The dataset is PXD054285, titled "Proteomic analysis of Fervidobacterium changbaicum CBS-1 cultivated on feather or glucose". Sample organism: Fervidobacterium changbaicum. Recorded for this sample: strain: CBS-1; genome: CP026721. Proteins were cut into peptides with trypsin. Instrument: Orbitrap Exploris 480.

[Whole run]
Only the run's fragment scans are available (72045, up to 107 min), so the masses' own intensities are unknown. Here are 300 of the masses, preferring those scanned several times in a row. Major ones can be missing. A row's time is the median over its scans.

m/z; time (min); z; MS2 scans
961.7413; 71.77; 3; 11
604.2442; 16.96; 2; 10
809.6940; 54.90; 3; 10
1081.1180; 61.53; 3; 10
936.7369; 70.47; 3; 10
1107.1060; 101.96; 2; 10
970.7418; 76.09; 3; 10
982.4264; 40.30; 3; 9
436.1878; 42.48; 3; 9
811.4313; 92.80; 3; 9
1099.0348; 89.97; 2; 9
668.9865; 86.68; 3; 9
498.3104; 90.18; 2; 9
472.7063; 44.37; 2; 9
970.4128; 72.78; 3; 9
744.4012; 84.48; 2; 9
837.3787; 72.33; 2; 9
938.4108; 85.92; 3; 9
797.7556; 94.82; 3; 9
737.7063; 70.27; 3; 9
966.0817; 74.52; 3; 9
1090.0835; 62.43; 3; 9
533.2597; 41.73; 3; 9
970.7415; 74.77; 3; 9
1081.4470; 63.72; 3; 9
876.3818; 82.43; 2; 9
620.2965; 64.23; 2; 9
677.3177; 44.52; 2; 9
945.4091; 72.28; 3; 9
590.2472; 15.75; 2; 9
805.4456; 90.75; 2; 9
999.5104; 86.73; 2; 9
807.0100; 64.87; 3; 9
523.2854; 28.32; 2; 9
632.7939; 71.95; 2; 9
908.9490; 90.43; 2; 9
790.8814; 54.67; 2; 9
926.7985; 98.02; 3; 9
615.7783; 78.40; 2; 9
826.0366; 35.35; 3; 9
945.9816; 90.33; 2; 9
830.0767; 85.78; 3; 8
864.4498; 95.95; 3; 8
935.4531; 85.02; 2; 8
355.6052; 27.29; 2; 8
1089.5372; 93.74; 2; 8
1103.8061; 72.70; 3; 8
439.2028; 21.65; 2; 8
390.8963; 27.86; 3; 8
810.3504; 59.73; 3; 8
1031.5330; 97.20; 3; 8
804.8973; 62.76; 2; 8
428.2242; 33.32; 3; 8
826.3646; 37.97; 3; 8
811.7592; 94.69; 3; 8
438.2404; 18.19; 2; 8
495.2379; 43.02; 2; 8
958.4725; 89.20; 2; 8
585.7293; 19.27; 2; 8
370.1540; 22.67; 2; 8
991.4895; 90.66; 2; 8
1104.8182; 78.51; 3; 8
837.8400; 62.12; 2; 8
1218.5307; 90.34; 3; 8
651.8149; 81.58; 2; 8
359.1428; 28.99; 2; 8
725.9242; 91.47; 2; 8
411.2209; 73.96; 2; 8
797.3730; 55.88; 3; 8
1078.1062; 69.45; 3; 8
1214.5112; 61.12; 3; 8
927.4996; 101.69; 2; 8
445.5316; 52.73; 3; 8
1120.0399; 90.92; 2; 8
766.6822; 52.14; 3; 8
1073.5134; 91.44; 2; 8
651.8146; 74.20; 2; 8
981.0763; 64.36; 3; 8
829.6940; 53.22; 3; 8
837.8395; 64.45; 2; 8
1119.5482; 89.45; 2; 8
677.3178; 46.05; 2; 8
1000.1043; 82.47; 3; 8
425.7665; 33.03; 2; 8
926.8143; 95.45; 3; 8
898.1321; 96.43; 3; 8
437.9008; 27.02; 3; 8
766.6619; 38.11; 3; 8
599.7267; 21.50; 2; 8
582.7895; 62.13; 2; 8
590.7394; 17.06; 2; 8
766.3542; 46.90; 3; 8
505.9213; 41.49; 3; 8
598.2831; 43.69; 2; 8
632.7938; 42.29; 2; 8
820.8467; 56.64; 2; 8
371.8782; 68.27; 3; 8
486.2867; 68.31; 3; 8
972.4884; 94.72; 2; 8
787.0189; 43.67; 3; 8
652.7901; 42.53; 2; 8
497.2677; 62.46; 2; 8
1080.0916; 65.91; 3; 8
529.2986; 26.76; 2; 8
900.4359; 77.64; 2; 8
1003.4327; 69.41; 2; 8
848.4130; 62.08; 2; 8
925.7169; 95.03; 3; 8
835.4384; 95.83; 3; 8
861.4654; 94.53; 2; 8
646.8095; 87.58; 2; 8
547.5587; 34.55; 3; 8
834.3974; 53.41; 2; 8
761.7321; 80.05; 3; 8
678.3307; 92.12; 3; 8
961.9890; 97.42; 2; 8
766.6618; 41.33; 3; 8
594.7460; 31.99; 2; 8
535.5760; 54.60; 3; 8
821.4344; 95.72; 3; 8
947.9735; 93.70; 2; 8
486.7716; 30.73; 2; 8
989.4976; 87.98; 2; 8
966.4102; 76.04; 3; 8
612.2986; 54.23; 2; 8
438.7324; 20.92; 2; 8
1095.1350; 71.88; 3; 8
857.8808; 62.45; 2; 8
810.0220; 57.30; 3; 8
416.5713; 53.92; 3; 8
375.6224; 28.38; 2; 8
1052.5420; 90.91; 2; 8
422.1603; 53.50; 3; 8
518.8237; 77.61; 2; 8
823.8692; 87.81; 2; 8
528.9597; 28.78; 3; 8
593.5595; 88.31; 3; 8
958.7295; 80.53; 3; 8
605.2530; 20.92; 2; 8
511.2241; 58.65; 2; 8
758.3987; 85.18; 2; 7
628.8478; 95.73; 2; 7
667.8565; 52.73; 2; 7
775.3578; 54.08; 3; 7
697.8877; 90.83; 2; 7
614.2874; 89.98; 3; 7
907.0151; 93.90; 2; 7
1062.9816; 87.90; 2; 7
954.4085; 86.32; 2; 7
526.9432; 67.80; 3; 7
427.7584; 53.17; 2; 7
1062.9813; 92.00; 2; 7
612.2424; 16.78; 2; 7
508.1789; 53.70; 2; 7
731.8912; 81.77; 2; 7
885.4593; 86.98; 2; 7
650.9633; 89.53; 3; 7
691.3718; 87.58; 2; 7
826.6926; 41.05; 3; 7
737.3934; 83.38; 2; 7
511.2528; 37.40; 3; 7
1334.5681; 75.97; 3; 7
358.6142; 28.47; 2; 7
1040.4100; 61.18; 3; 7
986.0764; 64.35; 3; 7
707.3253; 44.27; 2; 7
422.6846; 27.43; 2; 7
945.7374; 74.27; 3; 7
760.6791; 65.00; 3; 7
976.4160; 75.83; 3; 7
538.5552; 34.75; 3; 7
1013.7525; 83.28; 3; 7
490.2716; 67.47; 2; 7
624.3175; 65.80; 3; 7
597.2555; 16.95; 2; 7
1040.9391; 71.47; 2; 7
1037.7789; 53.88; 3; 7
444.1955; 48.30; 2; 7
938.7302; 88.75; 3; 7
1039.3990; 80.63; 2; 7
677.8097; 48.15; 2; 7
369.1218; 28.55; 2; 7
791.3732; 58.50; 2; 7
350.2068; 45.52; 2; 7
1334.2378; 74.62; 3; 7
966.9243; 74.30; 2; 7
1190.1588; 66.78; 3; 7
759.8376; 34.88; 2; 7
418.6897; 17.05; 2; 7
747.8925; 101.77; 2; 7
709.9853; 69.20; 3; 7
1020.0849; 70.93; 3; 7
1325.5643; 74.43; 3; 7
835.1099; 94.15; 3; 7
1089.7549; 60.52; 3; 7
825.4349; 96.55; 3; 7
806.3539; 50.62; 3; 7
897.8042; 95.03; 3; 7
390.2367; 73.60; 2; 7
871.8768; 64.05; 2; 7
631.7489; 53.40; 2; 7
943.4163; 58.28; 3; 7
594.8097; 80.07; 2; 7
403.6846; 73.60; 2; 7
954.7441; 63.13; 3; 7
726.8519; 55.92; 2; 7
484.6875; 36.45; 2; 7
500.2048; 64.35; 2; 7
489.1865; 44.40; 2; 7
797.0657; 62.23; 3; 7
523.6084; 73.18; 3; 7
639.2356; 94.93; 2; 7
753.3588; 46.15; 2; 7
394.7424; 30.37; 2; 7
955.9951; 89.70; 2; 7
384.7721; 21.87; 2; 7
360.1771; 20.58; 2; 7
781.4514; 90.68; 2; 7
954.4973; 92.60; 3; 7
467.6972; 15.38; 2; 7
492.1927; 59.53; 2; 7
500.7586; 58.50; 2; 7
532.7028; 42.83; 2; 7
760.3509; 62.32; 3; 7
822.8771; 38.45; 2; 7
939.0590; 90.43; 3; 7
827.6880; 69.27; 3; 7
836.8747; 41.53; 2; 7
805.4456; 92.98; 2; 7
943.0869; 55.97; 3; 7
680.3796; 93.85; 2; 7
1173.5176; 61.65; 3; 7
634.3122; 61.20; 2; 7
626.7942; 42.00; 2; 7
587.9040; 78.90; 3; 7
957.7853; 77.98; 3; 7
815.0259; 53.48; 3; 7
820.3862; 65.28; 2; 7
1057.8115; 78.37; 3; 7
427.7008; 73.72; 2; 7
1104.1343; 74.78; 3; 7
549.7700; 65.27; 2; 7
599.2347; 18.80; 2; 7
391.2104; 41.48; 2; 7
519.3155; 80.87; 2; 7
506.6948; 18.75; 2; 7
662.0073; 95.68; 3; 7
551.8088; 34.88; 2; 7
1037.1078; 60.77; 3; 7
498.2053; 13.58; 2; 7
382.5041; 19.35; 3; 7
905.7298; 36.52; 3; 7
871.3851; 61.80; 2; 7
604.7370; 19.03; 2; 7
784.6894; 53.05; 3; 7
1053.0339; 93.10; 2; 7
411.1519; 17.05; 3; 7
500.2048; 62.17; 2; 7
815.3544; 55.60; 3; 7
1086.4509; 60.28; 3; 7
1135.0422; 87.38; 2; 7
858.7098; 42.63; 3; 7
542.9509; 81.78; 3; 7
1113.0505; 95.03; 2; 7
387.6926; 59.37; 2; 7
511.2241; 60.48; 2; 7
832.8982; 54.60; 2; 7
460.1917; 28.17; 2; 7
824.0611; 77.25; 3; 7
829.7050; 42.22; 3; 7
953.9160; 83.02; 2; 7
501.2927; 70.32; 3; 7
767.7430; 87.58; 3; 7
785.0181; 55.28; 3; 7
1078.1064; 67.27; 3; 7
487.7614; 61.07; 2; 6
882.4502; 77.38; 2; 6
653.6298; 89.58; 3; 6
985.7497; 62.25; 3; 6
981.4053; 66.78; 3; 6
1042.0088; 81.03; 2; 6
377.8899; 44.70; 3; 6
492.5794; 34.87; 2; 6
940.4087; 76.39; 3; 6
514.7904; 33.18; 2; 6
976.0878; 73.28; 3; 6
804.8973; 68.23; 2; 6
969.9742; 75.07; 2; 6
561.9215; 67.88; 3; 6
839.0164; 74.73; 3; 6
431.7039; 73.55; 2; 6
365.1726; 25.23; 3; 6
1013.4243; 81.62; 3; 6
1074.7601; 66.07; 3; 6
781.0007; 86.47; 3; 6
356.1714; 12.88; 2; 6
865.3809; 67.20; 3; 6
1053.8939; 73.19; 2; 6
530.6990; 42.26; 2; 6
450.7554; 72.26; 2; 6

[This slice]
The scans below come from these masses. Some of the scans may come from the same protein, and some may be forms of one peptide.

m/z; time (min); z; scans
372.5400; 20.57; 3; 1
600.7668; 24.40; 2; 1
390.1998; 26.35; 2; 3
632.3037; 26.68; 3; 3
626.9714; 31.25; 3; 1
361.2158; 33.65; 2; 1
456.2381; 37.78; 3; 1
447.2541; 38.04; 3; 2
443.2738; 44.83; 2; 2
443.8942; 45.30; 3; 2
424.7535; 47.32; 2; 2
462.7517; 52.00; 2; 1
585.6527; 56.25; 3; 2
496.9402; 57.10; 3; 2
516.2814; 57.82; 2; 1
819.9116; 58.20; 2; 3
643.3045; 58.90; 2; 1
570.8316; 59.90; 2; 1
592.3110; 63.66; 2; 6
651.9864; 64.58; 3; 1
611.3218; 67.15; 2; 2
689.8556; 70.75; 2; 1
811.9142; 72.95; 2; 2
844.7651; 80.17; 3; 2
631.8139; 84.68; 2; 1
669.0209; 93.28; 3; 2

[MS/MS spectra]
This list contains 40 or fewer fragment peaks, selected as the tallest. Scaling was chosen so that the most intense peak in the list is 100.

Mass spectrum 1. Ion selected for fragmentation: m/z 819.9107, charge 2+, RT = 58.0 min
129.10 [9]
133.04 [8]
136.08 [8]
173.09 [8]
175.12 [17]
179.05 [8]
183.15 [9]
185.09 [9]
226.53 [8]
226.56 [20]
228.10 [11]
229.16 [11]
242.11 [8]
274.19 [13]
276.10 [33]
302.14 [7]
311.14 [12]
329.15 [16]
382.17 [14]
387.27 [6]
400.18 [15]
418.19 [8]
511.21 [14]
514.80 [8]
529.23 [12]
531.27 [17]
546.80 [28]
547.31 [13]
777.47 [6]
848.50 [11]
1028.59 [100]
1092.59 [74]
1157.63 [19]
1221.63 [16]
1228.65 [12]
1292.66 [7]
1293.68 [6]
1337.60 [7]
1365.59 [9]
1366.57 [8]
Ranked matches:
  SGTTAEPM[Oxidation]ANYLIVR (very strong, 99%)
Peak annotations:
136.08 → immonium Y
175.12 → y1
228.10 → b3-H2O
274.19 → y2
302.14 → internal-TAE
329.15 → b4-H2O
387.27 → y3
400.18 → b5-H2O
418.19 → b5
514.80 → y9-CH4SO(2+)
529.23 → b6-H2O
546.80 → y9(2+)
777.47 → y6
848.50 → y7
1028.59 → y9-CH4SO
1092.59 → y9
1157.63 → y10-CH4SO
1221.63 → y10
1292.66 → y11

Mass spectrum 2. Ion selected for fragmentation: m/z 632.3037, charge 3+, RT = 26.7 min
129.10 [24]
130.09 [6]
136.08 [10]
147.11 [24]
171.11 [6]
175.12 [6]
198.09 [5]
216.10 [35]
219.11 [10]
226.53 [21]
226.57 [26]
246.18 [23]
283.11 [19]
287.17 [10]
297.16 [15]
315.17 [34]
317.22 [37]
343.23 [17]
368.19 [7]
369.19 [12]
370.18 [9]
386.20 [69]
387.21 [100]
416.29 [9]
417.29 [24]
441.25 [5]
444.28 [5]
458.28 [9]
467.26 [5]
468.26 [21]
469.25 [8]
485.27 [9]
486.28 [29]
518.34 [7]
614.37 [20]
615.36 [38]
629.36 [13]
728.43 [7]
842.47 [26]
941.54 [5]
Ranked matches:
  M[Oxidation]YDNDGNKVNVGQTPVK (very strong, 99%)
Peak annotations:
129.10 → y1-H2O
130.09 → y1-NH3
136.08 → immonium Y
147.11 → y1
246.18 → y2
283.11 → a2
343.23 → y3
386.20 → internal-VGQT
444.28 → y4
629.36 → y6
728.43 → y7
842.47 → y8
941.54 → y9

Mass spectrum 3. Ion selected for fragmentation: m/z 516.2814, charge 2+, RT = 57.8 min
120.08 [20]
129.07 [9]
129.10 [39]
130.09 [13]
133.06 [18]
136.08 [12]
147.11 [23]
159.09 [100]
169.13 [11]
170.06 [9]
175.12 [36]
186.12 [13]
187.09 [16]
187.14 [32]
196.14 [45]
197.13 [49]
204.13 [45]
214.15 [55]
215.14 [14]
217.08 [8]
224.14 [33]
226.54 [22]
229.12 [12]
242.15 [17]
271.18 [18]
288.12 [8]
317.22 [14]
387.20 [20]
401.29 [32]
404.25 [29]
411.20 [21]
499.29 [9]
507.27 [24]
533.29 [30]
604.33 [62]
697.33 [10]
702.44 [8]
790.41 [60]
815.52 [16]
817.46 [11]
Ranked matches:
  QLWAESLGK (very strong, 99%)
Peak annotations:
129.10 → y1-H2O
130.09 → y1-NH3
147.11 → y1
159.09 → immonium W
186.12 → y2-H2O
204.13 → y2
214.15 → a2
217.08 → internal-ES
224.14 → b2-H2O
242.15 → b2
288.12 → internal-AES
317.22 → y3
404.25 → y4
411.20 → b3-NH3
507.27 → parent-H2O(2+)
533.29 → y5
604.33 → y6
697.33 → b6-H2O
790.41 → y7

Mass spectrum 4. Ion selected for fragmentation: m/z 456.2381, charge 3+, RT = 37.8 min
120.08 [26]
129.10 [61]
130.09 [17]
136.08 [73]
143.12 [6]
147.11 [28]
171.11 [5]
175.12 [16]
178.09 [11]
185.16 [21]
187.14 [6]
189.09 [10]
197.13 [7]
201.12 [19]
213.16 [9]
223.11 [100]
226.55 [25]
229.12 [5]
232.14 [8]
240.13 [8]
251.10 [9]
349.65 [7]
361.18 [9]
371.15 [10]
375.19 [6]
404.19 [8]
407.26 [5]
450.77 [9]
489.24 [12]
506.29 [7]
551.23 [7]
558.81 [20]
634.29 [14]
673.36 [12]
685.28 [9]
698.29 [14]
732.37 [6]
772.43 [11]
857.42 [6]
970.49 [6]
Ranked matches:
  SYSEKVHEFLK (very strong, 99%)
Peak annotations:
120.08 → immonium F
129.10 → y1-H2O
130.09 → y1-NH3
136.08 → immonium Y
147.11 → y1
223.11 → a2
251.10 → b2
407.26 → y3
450.77 → y7(2+)
506.29 → y8-H2O(2+)
558.81 → y9(2+)
673.36 → y5
772.43 → y6

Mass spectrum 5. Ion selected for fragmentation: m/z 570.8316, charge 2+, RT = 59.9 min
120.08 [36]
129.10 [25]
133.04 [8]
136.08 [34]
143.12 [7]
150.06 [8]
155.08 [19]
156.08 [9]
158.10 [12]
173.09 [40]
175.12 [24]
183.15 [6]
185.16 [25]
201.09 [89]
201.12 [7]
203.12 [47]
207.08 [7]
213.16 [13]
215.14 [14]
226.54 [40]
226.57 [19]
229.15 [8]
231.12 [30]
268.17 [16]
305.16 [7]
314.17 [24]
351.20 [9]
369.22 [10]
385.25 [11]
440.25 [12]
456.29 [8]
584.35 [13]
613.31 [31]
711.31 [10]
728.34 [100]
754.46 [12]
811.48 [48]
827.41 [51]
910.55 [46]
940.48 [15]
Ranked matches: unidentified

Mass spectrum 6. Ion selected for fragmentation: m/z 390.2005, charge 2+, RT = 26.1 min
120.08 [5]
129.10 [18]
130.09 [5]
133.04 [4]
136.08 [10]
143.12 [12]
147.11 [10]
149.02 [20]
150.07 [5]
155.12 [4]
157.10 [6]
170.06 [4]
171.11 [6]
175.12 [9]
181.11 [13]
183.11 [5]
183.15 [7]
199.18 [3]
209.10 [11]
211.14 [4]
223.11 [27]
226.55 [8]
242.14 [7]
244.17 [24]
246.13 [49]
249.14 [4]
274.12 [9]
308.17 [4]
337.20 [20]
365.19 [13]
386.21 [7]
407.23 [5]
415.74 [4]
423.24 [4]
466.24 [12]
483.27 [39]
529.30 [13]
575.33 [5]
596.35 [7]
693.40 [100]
Ranked matches:
  SYGLDPK (weak, 55%)
Peak annotations:
129.10 → y1-H2O
130.09 → y1-NH3
136.08 → immonium Y
147.11 → y1
223.11 → a2
244.17 → y2
529.30 → y5

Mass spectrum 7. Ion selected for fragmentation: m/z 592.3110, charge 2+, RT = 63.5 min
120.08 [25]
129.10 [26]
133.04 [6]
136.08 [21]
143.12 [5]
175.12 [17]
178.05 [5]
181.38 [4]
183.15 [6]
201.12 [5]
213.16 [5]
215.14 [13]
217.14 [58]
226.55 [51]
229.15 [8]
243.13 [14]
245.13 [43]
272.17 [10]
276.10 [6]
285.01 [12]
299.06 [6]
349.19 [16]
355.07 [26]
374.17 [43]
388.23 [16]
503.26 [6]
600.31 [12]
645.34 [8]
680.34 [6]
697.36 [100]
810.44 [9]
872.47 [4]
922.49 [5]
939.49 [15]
Ranked matches:
  MLEIPPDVGGR (very strong, 99%)
Peak annotations:
175.12 → y1
215.14 → internal-LE-CO
217.14 → a2
243.13 → internal-LE
245.13 → b2
349.19 → y7(2+)
374.17 → b3
388.23 → y4
503.26 → y5
600.31 → y6
680.34 → y7-NH3
697.36 → y7
810.44 → y8
939.49 → y9

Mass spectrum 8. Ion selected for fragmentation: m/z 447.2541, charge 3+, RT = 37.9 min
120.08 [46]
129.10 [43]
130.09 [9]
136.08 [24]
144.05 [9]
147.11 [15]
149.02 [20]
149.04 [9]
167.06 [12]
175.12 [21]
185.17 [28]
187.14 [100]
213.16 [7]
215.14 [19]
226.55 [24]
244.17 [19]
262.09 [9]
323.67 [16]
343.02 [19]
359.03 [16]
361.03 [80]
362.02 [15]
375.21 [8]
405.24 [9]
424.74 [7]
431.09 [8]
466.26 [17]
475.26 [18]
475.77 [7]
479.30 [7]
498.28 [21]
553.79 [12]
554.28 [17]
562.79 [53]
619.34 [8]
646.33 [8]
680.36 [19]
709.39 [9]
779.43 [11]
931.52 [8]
Ranked matches:
  HGRPSLTVTFPK (strong, 90%)
Peak annotations:
120.08 → immonium F
129.10 → y1-H2O
130.09 → y1-NH3
147.11 → y1
244.17 → y2
375.21 → b7(2+)
424.74 → b8(2+)
466.26 → b9-H2O(2+)
475.26 → b9(2+)
931.52 → b9-H2O

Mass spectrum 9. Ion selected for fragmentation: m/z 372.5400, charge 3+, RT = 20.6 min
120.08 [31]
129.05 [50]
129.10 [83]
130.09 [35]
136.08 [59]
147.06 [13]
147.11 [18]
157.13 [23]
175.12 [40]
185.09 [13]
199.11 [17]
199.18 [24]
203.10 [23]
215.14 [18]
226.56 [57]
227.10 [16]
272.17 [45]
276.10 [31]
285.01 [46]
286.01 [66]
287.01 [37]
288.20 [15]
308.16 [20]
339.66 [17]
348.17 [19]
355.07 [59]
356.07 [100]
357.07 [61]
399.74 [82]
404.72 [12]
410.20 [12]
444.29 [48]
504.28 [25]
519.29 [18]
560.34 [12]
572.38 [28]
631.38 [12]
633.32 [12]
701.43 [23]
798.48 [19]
Ranked matches:
  TTDPEKGVLR (very strong, 99%)
Peak annotations:
175.12 → y1
185.09 → b2-H2O
203.10 → b2
288.20 → y2
399.74 → y7(2+)
444.29 → y4
572.38 → y5
701.43 → y6
798.48 → y7

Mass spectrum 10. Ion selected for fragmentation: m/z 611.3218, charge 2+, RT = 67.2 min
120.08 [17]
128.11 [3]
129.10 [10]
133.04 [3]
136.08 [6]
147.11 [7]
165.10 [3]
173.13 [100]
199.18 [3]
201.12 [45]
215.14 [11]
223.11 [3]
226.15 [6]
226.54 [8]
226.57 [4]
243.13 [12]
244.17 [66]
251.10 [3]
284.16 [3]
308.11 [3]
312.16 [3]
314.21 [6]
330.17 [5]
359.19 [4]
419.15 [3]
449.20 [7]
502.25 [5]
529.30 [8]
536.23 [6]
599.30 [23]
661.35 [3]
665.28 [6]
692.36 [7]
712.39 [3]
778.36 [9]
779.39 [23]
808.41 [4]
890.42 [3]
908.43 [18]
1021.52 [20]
Ranked matches:
  SILESYGLDPK (very strong, 99%)
Peak annotations:
129.10 → y1-H2O
136.08 → immonium Y
147.11 → y1
173.13 → a2
201.12 → b2
215.14 → internal-LE-CO
223.11 → internal-SY-CO
226.15 → y2-H2O
243.13 → internal-LE
244.17 → y2
251.10 → internal-SY
312.16 → internal-LES-H2O
314.21 → b3
330.17 → internal-LES
359.19 → y3
449.20 → internal-YGLD
529.30 → y5
692.36 → y6
779.39 → y7
890.42 → y8-H2O
908.43 → y8
1021.52 → y9

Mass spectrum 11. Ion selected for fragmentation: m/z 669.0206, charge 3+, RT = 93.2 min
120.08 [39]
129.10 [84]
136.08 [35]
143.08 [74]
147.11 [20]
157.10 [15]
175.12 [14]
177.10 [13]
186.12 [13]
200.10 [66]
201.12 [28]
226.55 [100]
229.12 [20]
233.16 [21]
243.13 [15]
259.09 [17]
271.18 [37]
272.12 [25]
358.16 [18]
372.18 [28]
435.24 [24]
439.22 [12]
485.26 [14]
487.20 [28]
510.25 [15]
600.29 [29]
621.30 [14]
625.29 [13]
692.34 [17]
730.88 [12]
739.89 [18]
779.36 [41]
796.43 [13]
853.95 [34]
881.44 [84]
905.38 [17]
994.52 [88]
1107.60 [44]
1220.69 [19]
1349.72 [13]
Ranked matches:
  AAGVDIEELIIGAKDAYEK (very strong, 99%)
Peak annotations:
129.10 → y1-H2O
136.08 → immonium Y
143.08 → b2
147.11 → y1
157.10 → internal-GV
200.10 → b3
201.12 → internal-DI-CO
229.12 → internal-DI
243.13 → internal-IE
259.09 → internal-EE
272.12 → internal-GVD
358.16 → internal-DIE
372.18 → internal-IEE
439.22 → y3
485.26 → internal-IEEL
487.20 → internal-DIEE
510.25 → y4
625.29 → y5
730.88 → y13-H2O(2+)
739.89 → y13(2+)
796.43 → y14(2+)
853.95 → y15(2+)
881.44 → y8
994.52 → y9
1107.60 → y10
1220.69 → y11
1349.72 → y12
Likely co-fragmented peptide: FIAGEIDYMAISAADYPR, charge 3, m/z 668.32; its peaks: y1 175.12, y3 435.24, y5 621.30, y6 692.34, y7 779.36

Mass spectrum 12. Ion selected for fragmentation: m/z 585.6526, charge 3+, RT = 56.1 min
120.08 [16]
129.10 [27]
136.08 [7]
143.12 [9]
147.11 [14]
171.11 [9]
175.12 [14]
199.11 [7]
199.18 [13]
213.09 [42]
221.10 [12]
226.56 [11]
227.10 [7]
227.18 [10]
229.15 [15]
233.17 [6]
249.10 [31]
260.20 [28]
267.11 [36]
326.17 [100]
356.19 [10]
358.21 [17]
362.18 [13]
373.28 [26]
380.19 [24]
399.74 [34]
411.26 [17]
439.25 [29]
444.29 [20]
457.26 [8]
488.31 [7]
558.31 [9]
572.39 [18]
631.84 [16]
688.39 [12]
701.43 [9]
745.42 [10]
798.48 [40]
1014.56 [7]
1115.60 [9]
Ranked matches:
  EHLIFTTDPEKGVLR (weak, 50%)
  EHIIFTTDPEKGVLR (weak, 50%)
Peak annotations for the leading candidate:
120.08 → immonium F
175.12 → y1
199.11 → internal-PE-CO
199.18 → internal-LI-CO
213.09 → internal-DP
227.10 → internal-PE
227.18 → internal-LI
249.10 → b2-H2O
267.11 → b2
362.18 → b3-H2O
380.19 → b3
399.74 → y7(2+)
444.29 → y4
558.31 → y10(2+)
572.39 → y5
631.84 → y11(2+)
688.39 → y12(2+)
701.43 → y6
798.48 → y7
1014.56 → y9
1115.60 → y10

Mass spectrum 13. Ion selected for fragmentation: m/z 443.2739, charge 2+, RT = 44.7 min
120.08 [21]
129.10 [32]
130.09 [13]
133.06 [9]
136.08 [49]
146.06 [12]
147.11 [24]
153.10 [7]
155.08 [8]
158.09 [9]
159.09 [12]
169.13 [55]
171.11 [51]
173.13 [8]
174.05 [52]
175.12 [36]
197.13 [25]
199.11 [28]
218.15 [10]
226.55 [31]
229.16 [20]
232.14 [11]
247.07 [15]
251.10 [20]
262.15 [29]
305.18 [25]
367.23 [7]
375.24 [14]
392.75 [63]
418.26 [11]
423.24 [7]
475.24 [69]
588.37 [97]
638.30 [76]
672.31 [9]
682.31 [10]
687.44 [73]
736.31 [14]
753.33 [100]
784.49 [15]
Ranked matches:
  TPVGLLSAK (very strong, 99%)
Peak annotations:
129.10 → y1-H2O
130.09 → y1-NH3
147.11 → y1
171.11 → a2
199.11 → b2
218.15 → y2
305.18 → y3
367.23 → internal-PVGL
392.75 → y8(2+)
418.26 → y4
588.37 → y6
687.44 → y7
784.49 → y8

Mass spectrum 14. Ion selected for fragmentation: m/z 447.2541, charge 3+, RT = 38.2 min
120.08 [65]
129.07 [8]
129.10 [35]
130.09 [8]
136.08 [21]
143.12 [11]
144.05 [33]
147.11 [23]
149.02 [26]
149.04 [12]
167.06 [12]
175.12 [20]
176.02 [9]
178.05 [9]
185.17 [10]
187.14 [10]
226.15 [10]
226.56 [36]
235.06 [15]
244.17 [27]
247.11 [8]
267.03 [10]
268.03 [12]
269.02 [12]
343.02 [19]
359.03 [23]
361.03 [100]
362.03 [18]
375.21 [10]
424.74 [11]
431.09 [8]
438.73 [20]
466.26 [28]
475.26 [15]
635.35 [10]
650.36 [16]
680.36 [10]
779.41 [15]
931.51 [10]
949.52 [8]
The same precursor as scan 8 and at about the same time. Recurring here: scan 8's b7(2+), b8(2+), b9(2+), y1 and y2.
Ranked matches:
  HGRPSLTVTFPK (strong, 90%)
Peak annotations:
120.08 → immonium F
129.10 → y1-H2O
130.09 → y1-NH3
147.11 → y1
226.15 → y2-H2O
244.17 → y2
375.21 → b7(2+)
424.74 → b8(2+)
466.26 → b9-H2O(2+)
475.26 → b9(2+)
931.51 → b9-H2O
949.52 → b9

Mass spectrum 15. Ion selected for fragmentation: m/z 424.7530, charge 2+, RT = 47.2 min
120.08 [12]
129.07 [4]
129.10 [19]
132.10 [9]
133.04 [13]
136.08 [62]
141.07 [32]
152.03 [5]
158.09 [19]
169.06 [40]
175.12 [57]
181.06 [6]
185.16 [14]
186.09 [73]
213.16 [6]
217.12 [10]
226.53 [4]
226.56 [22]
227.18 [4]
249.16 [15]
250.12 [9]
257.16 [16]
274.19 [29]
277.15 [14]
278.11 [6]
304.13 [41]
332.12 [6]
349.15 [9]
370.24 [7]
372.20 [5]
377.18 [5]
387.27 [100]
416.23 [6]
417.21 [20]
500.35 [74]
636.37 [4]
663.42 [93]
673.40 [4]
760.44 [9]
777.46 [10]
Against scan 1, this peptide measures about 790.32 Da lighter. Recurring here: that scan's y1, y2, y3 and y6.
Ranked matches:
  ANYLIVR (very strong, 99%)
Peak annotations:
136.08 → immonium Y
158.09 → a2
169.06 → b2-NH3
175.12 → y1
185.16 → internal-IV-CO
186.09 → b2
213.16 → internal-IV
227.18 → internal-LI
249.16 → internal-YL-CO
250.12 → internal-NY-CO
257.16 → y2-NH3
274.19 → y2
277.15 → internal-YL
278.11 → internal-NY
332.12 → b3-NH3
349.15 → b3
370.24 → y3-NH3
387.27 → y3
500.35 → y4
663.42 → y5
760.44 → y6-NH3
777.46 → y6

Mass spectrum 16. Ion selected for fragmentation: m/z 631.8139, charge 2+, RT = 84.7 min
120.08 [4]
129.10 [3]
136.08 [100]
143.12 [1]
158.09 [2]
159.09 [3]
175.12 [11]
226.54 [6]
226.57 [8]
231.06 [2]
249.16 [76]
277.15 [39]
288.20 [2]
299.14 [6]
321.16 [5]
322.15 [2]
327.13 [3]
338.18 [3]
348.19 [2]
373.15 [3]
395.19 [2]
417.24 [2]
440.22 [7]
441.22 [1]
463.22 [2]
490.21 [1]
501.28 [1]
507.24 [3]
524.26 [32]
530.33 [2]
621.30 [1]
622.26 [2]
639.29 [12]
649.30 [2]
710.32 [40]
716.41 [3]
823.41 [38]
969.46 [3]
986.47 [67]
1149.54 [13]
Ranked matches:
  LYYLADWYR (very strong, 99%)
Peak annotations:
136.08 → immonium Y
158.09 → y1-NH3
159.09 → immonium W
175.12 → y1
249.16 → a2
277.15 → b2
299.14 → internal-YY-CO
321.16 → y2-NH3
327.13 → internal-YY
338.18 → y2
348.19 → internal-YLA
373.15 → internal-ADW
440.22 → b3
463.22 → internal-YLAD
507.24 → y3-NH3
524.26 → y3
622.26 → y4-NH3
639.29 → y4
710.32 → y5
823.41 → y6
986.47 → y7
1149.54 → y8

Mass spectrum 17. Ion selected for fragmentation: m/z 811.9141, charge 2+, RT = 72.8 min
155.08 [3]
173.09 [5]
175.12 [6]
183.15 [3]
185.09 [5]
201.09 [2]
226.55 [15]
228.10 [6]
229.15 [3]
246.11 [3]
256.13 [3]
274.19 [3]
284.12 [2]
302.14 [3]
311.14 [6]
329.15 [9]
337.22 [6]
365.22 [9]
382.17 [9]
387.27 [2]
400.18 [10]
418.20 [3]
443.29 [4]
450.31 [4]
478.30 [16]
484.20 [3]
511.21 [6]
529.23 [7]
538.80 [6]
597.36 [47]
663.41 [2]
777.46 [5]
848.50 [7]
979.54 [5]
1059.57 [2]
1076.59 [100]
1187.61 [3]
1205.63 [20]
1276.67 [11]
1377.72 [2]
Relative to scan 1, the neutral mass is about 15.99 Da lighter. Shared peaks include that scan's b5, y1, y2, y3, y6 and y7. Shifted by that mass, divided by the ion's charge: scan 1's y9 to 1076.59, y9(2+) to 538.80, y10 to 1205.63, y11 to 1276.67.
Ranked matches:
  SGTTAEPMANYLIVR (very strong, 99%)
Peak annotations:
155.08 → internal-TA-H2O
173.09 → internal-TA
175.12 → y1
201.09 → internal-AE
228.10 → b3-H2O
246.11 → b3
274.19 → y2
284.12 → internal-TAE-H2O
302.14 → internal-TAE
329.15 → b4-H2O
387.27 → y3
400.18 → b5-H2O
418.20 → b5
529.23 → b6-H2O
538.80 → y9(2+)
663.41 → y5
777.46 → y6
848.50 → y7
979.54 → y8
1059.57 → y9-NH3
1076.59 → y9
1187.61 → y10-H2O
1205.63 → y10
1276.67 → y11
1377.72 → y12

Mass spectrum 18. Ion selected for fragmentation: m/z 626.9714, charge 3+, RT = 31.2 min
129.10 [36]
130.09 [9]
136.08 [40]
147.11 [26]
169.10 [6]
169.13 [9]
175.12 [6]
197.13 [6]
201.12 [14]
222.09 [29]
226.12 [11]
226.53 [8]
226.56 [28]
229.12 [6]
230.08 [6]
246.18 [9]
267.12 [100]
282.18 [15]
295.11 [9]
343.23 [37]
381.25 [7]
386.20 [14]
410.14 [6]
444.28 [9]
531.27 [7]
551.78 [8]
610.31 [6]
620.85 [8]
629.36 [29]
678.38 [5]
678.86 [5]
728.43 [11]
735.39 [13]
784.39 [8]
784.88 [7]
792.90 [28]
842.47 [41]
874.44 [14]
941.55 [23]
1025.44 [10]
Against scan 2, the neutral mass is about 16.00 Da lighter. The peaks in common include scan 2's y1, y2, y3, y4, y6, y7, y8 and y9.
Ranked matches:
  MYDNDGNKVNVGQTPVK (very strong, 99%)
Peak annotations:
129.10 → y1-H2O
130.09 → y1-NH3
136.08 → immonium Y
147.11 → y1
169.13 → internal-PV-CO
197.13 → internal-PV
230.08 → internal-DN
246.18 → y2
267.12 → a2
295.11 → b2
343.23 → y3
386.20 → internal-VGQT
410.14 → b3
444.28 → y4
620.85 → y12(2+)
629.36 → y6
678.38 → y13(2+)
728.43 → y7
735.39 → y14(2+)
784.39 → y15-NH3(2+)
792.90 → y15(2+)
842.47 → y8
874.44 → y16(2+)
941.55 → y9

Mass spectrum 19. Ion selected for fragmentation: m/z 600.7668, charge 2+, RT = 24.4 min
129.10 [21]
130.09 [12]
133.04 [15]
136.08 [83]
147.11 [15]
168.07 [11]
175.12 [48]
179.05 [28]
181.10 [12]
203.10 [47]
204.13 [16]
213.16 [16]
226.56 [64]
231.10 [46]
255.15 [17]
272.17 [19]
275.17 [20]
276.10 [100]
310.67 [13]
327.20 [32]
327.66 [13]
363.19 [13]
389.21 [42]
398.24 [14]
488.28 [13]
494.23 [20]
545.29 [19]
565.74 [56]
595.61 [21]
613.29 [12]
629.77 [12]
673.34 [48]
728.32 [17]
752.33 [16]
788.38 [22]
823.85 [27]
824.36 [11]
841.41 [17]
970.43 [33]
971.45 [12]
Ranked matches:
  TEEIDSYSEK (very strong, 99%)
Peak annotations:
129.10 → y1-H2O
130.09 → y1-NH3
136.08 → immonium Y
147.11 → y1
203.10 → a2
231.10 → b2
363.19 → y3
613.29 → y5
728.32 → y6
824.36 → y7-NH3
841.41 → y7
970.43 → y8

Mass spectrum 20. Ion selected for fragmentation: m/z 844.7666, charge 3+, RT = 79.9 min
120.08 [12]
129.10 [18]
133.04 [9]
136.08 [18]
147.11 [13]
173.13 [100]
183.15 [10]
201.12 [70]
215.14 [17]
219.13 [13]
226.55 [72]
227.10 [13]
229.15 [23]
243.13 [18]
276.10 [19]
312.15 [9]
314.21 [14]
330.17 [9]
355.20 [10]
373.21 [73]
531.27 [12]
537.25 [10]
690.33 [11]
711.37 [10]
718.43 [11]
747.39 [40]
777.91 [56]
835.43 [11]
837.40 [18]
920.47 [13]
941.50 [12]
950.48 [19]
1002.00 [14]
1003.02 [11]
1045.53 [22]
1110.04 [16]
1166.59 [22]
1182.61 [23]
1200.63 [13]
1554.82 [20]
Relative to scan 10, the neutral mass is about 1310.65 Da heavier. The peaks in common include that scan's b2, b3 and y1. Moved by the same mass: that scan's y2 to 1554.82 (y13 here).
Ranked matches:
  SILESYGLDPKEHLIFTTDPEK (very strong, 99%)
Peak annotations:
120.08 → immonium F
129.10 → y1-H2O
136.08 → immonium Y
147.11 → y1
173.13 → a2
201.12 → b2
215.14 → internal-LE-CO
227.10 → internal-PE
243.13 → internal-LE
312.15 → internal-LES-H2O
314.21 → b3
330.17 → internal-LES
355.20 → y3-H2O
373.21 → y3
690.33 → y6
718.43 → internal-PKEHLI
777.91 → y13(2+)
835.43 → y14(2+)
837.40 → y7
920.47 → y16(2+)
950.48 → y8
1002.00 → y17(2+)
1045.53 → y18(2+)
1110.04 → y19(2+)
1166.59 → y20(2+)
1182.61 → y10-H2O
1200.63 → y10
1554.82 → y13

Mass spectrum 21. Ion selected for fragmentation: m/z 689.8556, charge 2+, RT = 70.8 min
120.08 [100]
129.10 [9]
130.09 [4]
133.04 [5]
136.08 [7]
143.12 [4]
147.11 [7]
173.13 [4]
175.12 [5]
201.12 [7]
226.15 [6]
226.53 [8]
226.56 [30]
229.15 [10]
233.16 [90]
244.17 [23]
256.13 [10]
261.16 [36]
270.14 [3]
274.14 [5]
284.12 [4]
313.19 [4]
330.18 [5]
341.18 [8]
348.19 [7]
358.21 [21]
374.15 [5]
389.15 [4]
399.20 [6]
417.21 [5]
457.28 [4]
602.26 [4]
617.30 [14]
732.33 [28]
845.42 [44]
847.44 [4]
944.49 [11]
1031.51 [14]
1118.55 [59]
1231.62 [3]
Ranked matches:
  FLSSVLDC[Carbamidomethyl]VNPK (very strong, 99%)
Peak annotations:
120.08 → immonium F
129.10 → y1-H2O
130.09 → y1-NH3
133.04 → immonium C(cam)
147.11 → y1
173.13 → internal-LS-CO
201.12 → internal-LS
226.15 → y2-H2O
233.16 → a2
244.17 → y2
256.13 → internal-SSV-H2O
261.16 → b2
274.14 → internal-SSV
330.18 → b3-H2O
341.18 → y3-NH3
348.19 → b3
358.21 → y3
374.15 → internal-C[Carbamidomethyl]VN
389.15 → internal-LDC[Carbamidomethyl]
417.21 → b4-H2O
457.28 → y4
617.30 → y5
732.33 → y6
845.42 → y7
944.49 → y8
1031.51 → y9
1118.55 → y10

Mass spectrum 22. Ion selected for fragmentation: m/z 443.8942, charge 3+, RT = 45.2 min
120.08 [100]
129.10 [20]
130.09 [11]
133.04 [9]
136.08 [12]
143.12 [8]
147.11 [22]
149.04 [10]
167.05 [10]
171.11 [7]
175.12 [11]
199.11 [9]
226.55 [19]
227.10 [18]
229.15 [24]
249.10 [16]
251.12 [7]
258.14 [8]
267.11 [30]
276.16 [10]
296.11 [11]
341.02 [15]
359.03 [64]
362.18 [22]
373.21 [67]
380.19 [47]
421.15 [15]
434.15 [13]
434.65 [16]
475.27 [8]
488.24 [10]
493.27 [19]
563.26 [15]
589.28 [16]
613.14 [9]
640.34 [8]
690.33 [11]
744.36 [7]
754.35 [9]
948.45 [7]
Ranked matches:
  EHLIFTTDPEK (weak, 50%)
  EHIIFTTDPEK (weak, 50%)
Peak annotations for the leading candidate:
120.08 → immonium F
129.10 → y1-H2O
130.09 → y1-NH3
147.11 → y1
199.11 → internal-PE-CO
227.10 → internal-PE
249.10 → b2-H2O
258.14 → y2-H2O
267.11 → b2
276.16 → y2
362.18 → b3-H2O
373.21 → y3
380.19 → b3
475.27 → b4-H2O
488.24 → y4
493.27 → b4
589.28 → y5
640.34 → b5
690.33 → y6

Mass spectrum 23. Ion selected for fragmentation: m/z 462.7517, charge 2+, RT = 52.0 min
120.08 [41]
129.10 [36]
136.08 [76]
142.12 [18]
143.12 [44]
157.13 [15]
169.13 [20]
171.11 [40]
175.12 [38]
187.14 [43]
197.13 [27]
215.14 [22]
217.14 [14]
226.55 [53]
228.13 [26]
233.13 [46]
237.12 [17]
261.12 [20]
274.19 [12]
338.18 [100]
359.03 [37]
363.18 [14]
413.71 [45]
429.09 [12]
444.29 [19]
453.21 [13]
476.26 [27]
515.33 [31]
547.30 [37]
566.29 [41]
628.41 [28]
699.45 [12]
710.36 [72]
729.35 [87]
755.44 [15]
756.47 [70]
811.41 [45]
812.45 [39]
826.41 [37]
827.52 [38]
Ranked matches:
  ITYALMGR (very strong, 99%)
Peak annotations:
136.08 → immonium Y
175.12 → y1
187.14 → a2
197.13 → b2-H2O
215.14 → b2
363.18 → y3
476.26 → y4
547.30 → y5
710.36 → y6
811.41 → y7
Likely co-fragmented peptide: VPYLDYR, charge 2, m/z 463.24; its peaks: y2 338.18, y3 453.21, y4 566.29, y5 729.35, y6 826.41

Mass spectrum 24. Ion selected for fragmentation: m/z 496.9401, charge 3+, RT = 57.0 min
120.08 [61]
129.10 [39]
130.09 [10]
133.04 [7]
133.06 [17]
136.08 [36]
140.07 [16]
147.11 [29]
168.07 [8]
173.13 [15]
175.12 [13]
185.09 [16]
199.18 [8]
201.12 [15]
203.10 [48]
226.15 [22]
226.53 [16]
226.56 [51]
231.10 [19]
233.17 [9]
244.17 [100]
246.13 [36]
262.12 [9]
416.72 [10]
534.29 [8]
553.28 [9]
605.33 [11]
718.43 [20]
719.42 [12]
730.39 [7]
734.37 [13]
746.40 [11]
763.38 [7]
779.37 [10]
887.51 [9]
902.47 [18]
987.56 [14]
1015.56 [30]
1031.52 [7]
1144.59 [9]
Ranked matches:
  TEQFDREILIPK (moderate, 75%)
Peak annotations:
120.08 → immonium F
129.10 → y1-H2O
130.09 → y1-NH3
147.11 → y1
203.10 → a2
226.15 → y2-H2O
231.10 → b2
244.17 → y2

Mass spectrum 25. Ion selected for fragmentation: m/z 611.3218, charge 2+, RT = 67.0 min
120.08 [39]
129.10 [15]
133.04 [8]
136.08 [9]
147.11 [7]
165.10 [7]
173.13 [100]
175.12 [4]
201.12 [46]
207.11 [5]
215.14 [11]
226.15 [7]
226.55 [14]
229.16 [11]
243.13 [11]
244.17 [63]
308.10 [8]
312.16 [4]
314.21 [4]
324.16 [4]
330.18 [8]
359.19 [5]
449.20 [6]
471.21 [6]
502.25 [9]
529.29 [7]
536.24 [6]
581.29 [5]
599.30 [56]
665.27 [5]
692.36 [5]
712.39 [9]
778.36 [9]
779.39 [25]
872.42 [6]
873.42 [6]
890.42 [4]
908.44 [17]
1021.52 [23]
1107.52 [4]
Same precursor as scan 10 and at about the same time. Shared peaks include that scan's y1, y2, y3, y5, y6, y7, y8 and y9.
Ranked matches:
  SILESYGLDPK (very strong, 99%)
Peak annotations:
129.10 → y1-H2O
136.08 → immonium Y
147.11 → y1
173.13 → a2
201.12 → b2
215.14 → internal-LE-CO
226.15 → y2-H2O
243.13 → internal-LE
244.17 → y2
314.21 → b3
359.19 → y3
449.20 → internal-YGLD
502.25 → y9-H2O(2+)
529.29 → y5
692.36 → y6
779.39 → y7
890.42 → y8-H2O
908.44 → y8
1021.52 → y9

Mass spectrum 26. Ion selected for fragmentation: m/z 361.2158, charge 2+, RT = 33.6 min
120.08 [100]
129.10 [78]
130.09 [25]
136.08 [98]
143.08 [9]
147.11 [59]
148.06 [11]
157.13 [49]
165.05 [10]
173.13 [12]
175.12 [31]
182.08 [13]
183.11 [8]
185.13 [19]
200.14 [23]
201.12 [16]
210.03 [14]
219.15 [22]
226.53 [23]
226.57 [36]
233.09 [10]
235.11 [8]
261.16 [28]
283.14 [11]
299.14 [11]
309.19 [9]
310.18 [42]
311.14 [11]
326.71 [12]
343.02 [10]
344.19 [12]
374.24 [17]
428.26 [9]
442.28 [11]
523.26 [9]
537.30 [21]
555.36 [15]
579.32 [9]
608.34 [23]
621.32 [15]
Ranked matches:
  LAYLGGK (very strong, 99%)
Peak annotations:
129.10 → y1-H2O
130.09 → y1-NH3
136.08 → immonium Y
147.11 → y1
157.13 → a2
185.13 → b2
261.16 → y3
374.24 → y4
537.30 → y5
608.34 → y6

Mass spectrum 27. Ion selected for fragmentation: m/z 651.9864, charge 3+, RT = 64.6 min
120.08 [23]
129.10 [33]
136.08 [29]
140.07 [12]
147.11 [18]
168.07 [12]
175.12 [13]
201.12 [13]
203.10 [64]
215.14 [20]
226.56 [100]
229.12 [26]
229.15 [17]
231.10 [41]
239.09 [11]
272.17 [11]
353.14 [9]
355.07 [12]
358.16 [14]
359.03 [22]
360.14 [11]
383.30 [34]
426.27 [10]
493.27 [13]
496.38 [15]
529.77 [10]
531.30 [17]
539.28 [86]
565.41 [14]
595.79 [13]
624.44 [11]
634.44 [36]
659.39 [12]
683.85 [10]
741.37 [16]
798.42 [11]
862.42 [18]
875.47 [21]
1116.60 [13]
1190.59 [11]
Compared with scan 19, this peptide measures about 753.42 Da heavier. The peaks in common include that scan's b2 and y1. Moved by the same mass: scan 19's y3 to 1116.60 (y9 here).
Ranked matches:
  TEEIDSYSEKVHEFLK (strong, 90%)
Peak annotations:
120.08 → immonium F
129.10 → y1-H2O
136.08 → immonium Y
147.11 → y1
203.10 → a2
231.10 → b2
358.16 → internal-EID
360.14 → b3
683.85 → y11(2+)
741.37 → y12(2+)
862.42 → y14(2+)
1116.60 → y9

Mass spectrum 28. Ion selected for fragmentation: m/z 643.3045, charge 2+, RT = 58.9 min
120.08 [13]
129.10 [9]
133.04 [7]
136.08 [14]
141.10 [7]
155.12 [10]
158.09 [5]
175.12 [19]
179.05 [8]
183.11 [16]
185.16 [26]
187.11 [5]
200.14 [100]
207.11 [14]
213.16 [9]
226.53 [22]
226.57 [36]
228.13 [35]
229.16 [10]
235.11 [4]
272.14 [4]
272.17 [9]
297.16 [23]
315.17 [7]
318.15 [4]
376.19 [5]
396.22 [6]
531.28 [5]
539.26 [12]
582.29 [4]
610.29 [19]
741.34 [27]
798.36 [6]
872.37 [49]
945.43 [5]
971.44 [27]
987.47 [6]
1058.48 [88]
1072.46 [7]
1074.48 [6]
Ranked matches:
  NISVMMAYSNR (very strong, 99%)
Peak annotations:
136.08 → immonium Y
158.09 → y1-NH3
175.12 → y1
187.11 → internal-SV
200.14 → a2
207.11 → internal-AY-CO
228.13 → b2
235.11 → internal-AY
272.14 → y2-NH3
297.16 → b3-H2O
315.17 → b3
318.15 → internal-SVM
376.19 → y3
396.22 → b4-H2O
539.26 → y4
610.29 → y5
741.34 → y6
872.37 → y7
971.44 → y8
1058.48 → y9

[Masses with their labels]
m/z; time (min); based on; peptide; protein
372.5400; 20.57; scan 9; TTDPEKGVLR; pgi
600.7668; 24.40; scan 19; TEEIDSYSEK; pgi
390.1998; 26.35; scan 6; SYGLDPK (uncertain); pgi, if the peptide is right
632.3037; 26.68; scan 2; M[Oxidation]YDNDGNKVNVGQTPVK; pgi
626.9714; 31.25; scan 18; MYDNDGNKVNVGQTPVK; pgi
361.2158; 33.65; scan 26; LAYLGGK; pgi
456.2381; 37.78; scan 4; SYSEKVHEFLK; pgi
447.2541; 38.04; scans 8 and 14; HGRPSLTVTFPK; pgi
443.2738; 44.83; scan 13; TPVGLLSAK; pgi
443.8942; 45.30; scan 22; EHLIFTTDPEK (I or L uncertain); pgi
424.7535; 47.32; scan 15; ANYLIVR; pgi
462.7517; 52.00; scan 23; ITYALMGR; pgi
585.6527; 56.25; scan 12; EHLIFTTDPEKGVLR (I or L uncertain); pgi
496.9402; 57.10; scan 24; TEQFDREILIPK (uncertain); pgi, if the peptide is right
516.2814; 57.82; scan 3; QLWAESLGK; pgi
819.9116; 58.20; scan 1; SGTTAEPM[Oxidation]ANYLIVR; pgi
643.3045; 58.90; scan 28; NISVMMAYSNR; pgi
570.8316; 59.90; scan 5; unknown; -
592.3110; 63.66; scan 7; MLEIPPDVGGR; pgi
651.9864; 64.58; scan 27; TEEIDSYSEKVHEFLK; pgi
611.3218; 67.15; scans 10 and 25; SILESYGLDPK; pgi
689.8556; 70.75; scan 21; FLSSVLDC[Carbamidomethyl]VNPK; pgi
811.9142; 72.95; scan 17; SGTTAEPMANYLIVR; pgi
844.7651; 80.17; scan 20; SILESYGLDPKEHLIFTTDPEK; pgi
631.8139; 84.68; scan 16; LYYLADWYR; pgi
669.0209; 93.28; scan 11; AAGVDIEELIIGAKDAYEK; pgi

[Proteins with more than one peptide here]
- Scans 1, 2, 3, 4, 7, 8, 9, 10, 11, 12, 13, 14, 15, 16, 17, 18, 19, 20, 21, 22, 23, 25, 26, 27 and 28: 21 peptides of Glucose-6-phosphate isomerase (pgi, A0ABX5QRV3). These scans cover residues 20-35, 118-129, 139-179, 189-199, 204-231, 258-303, 350-356, 376-387 and 427-434 of its 453 residues. Scans 6 and 24 may belong here too.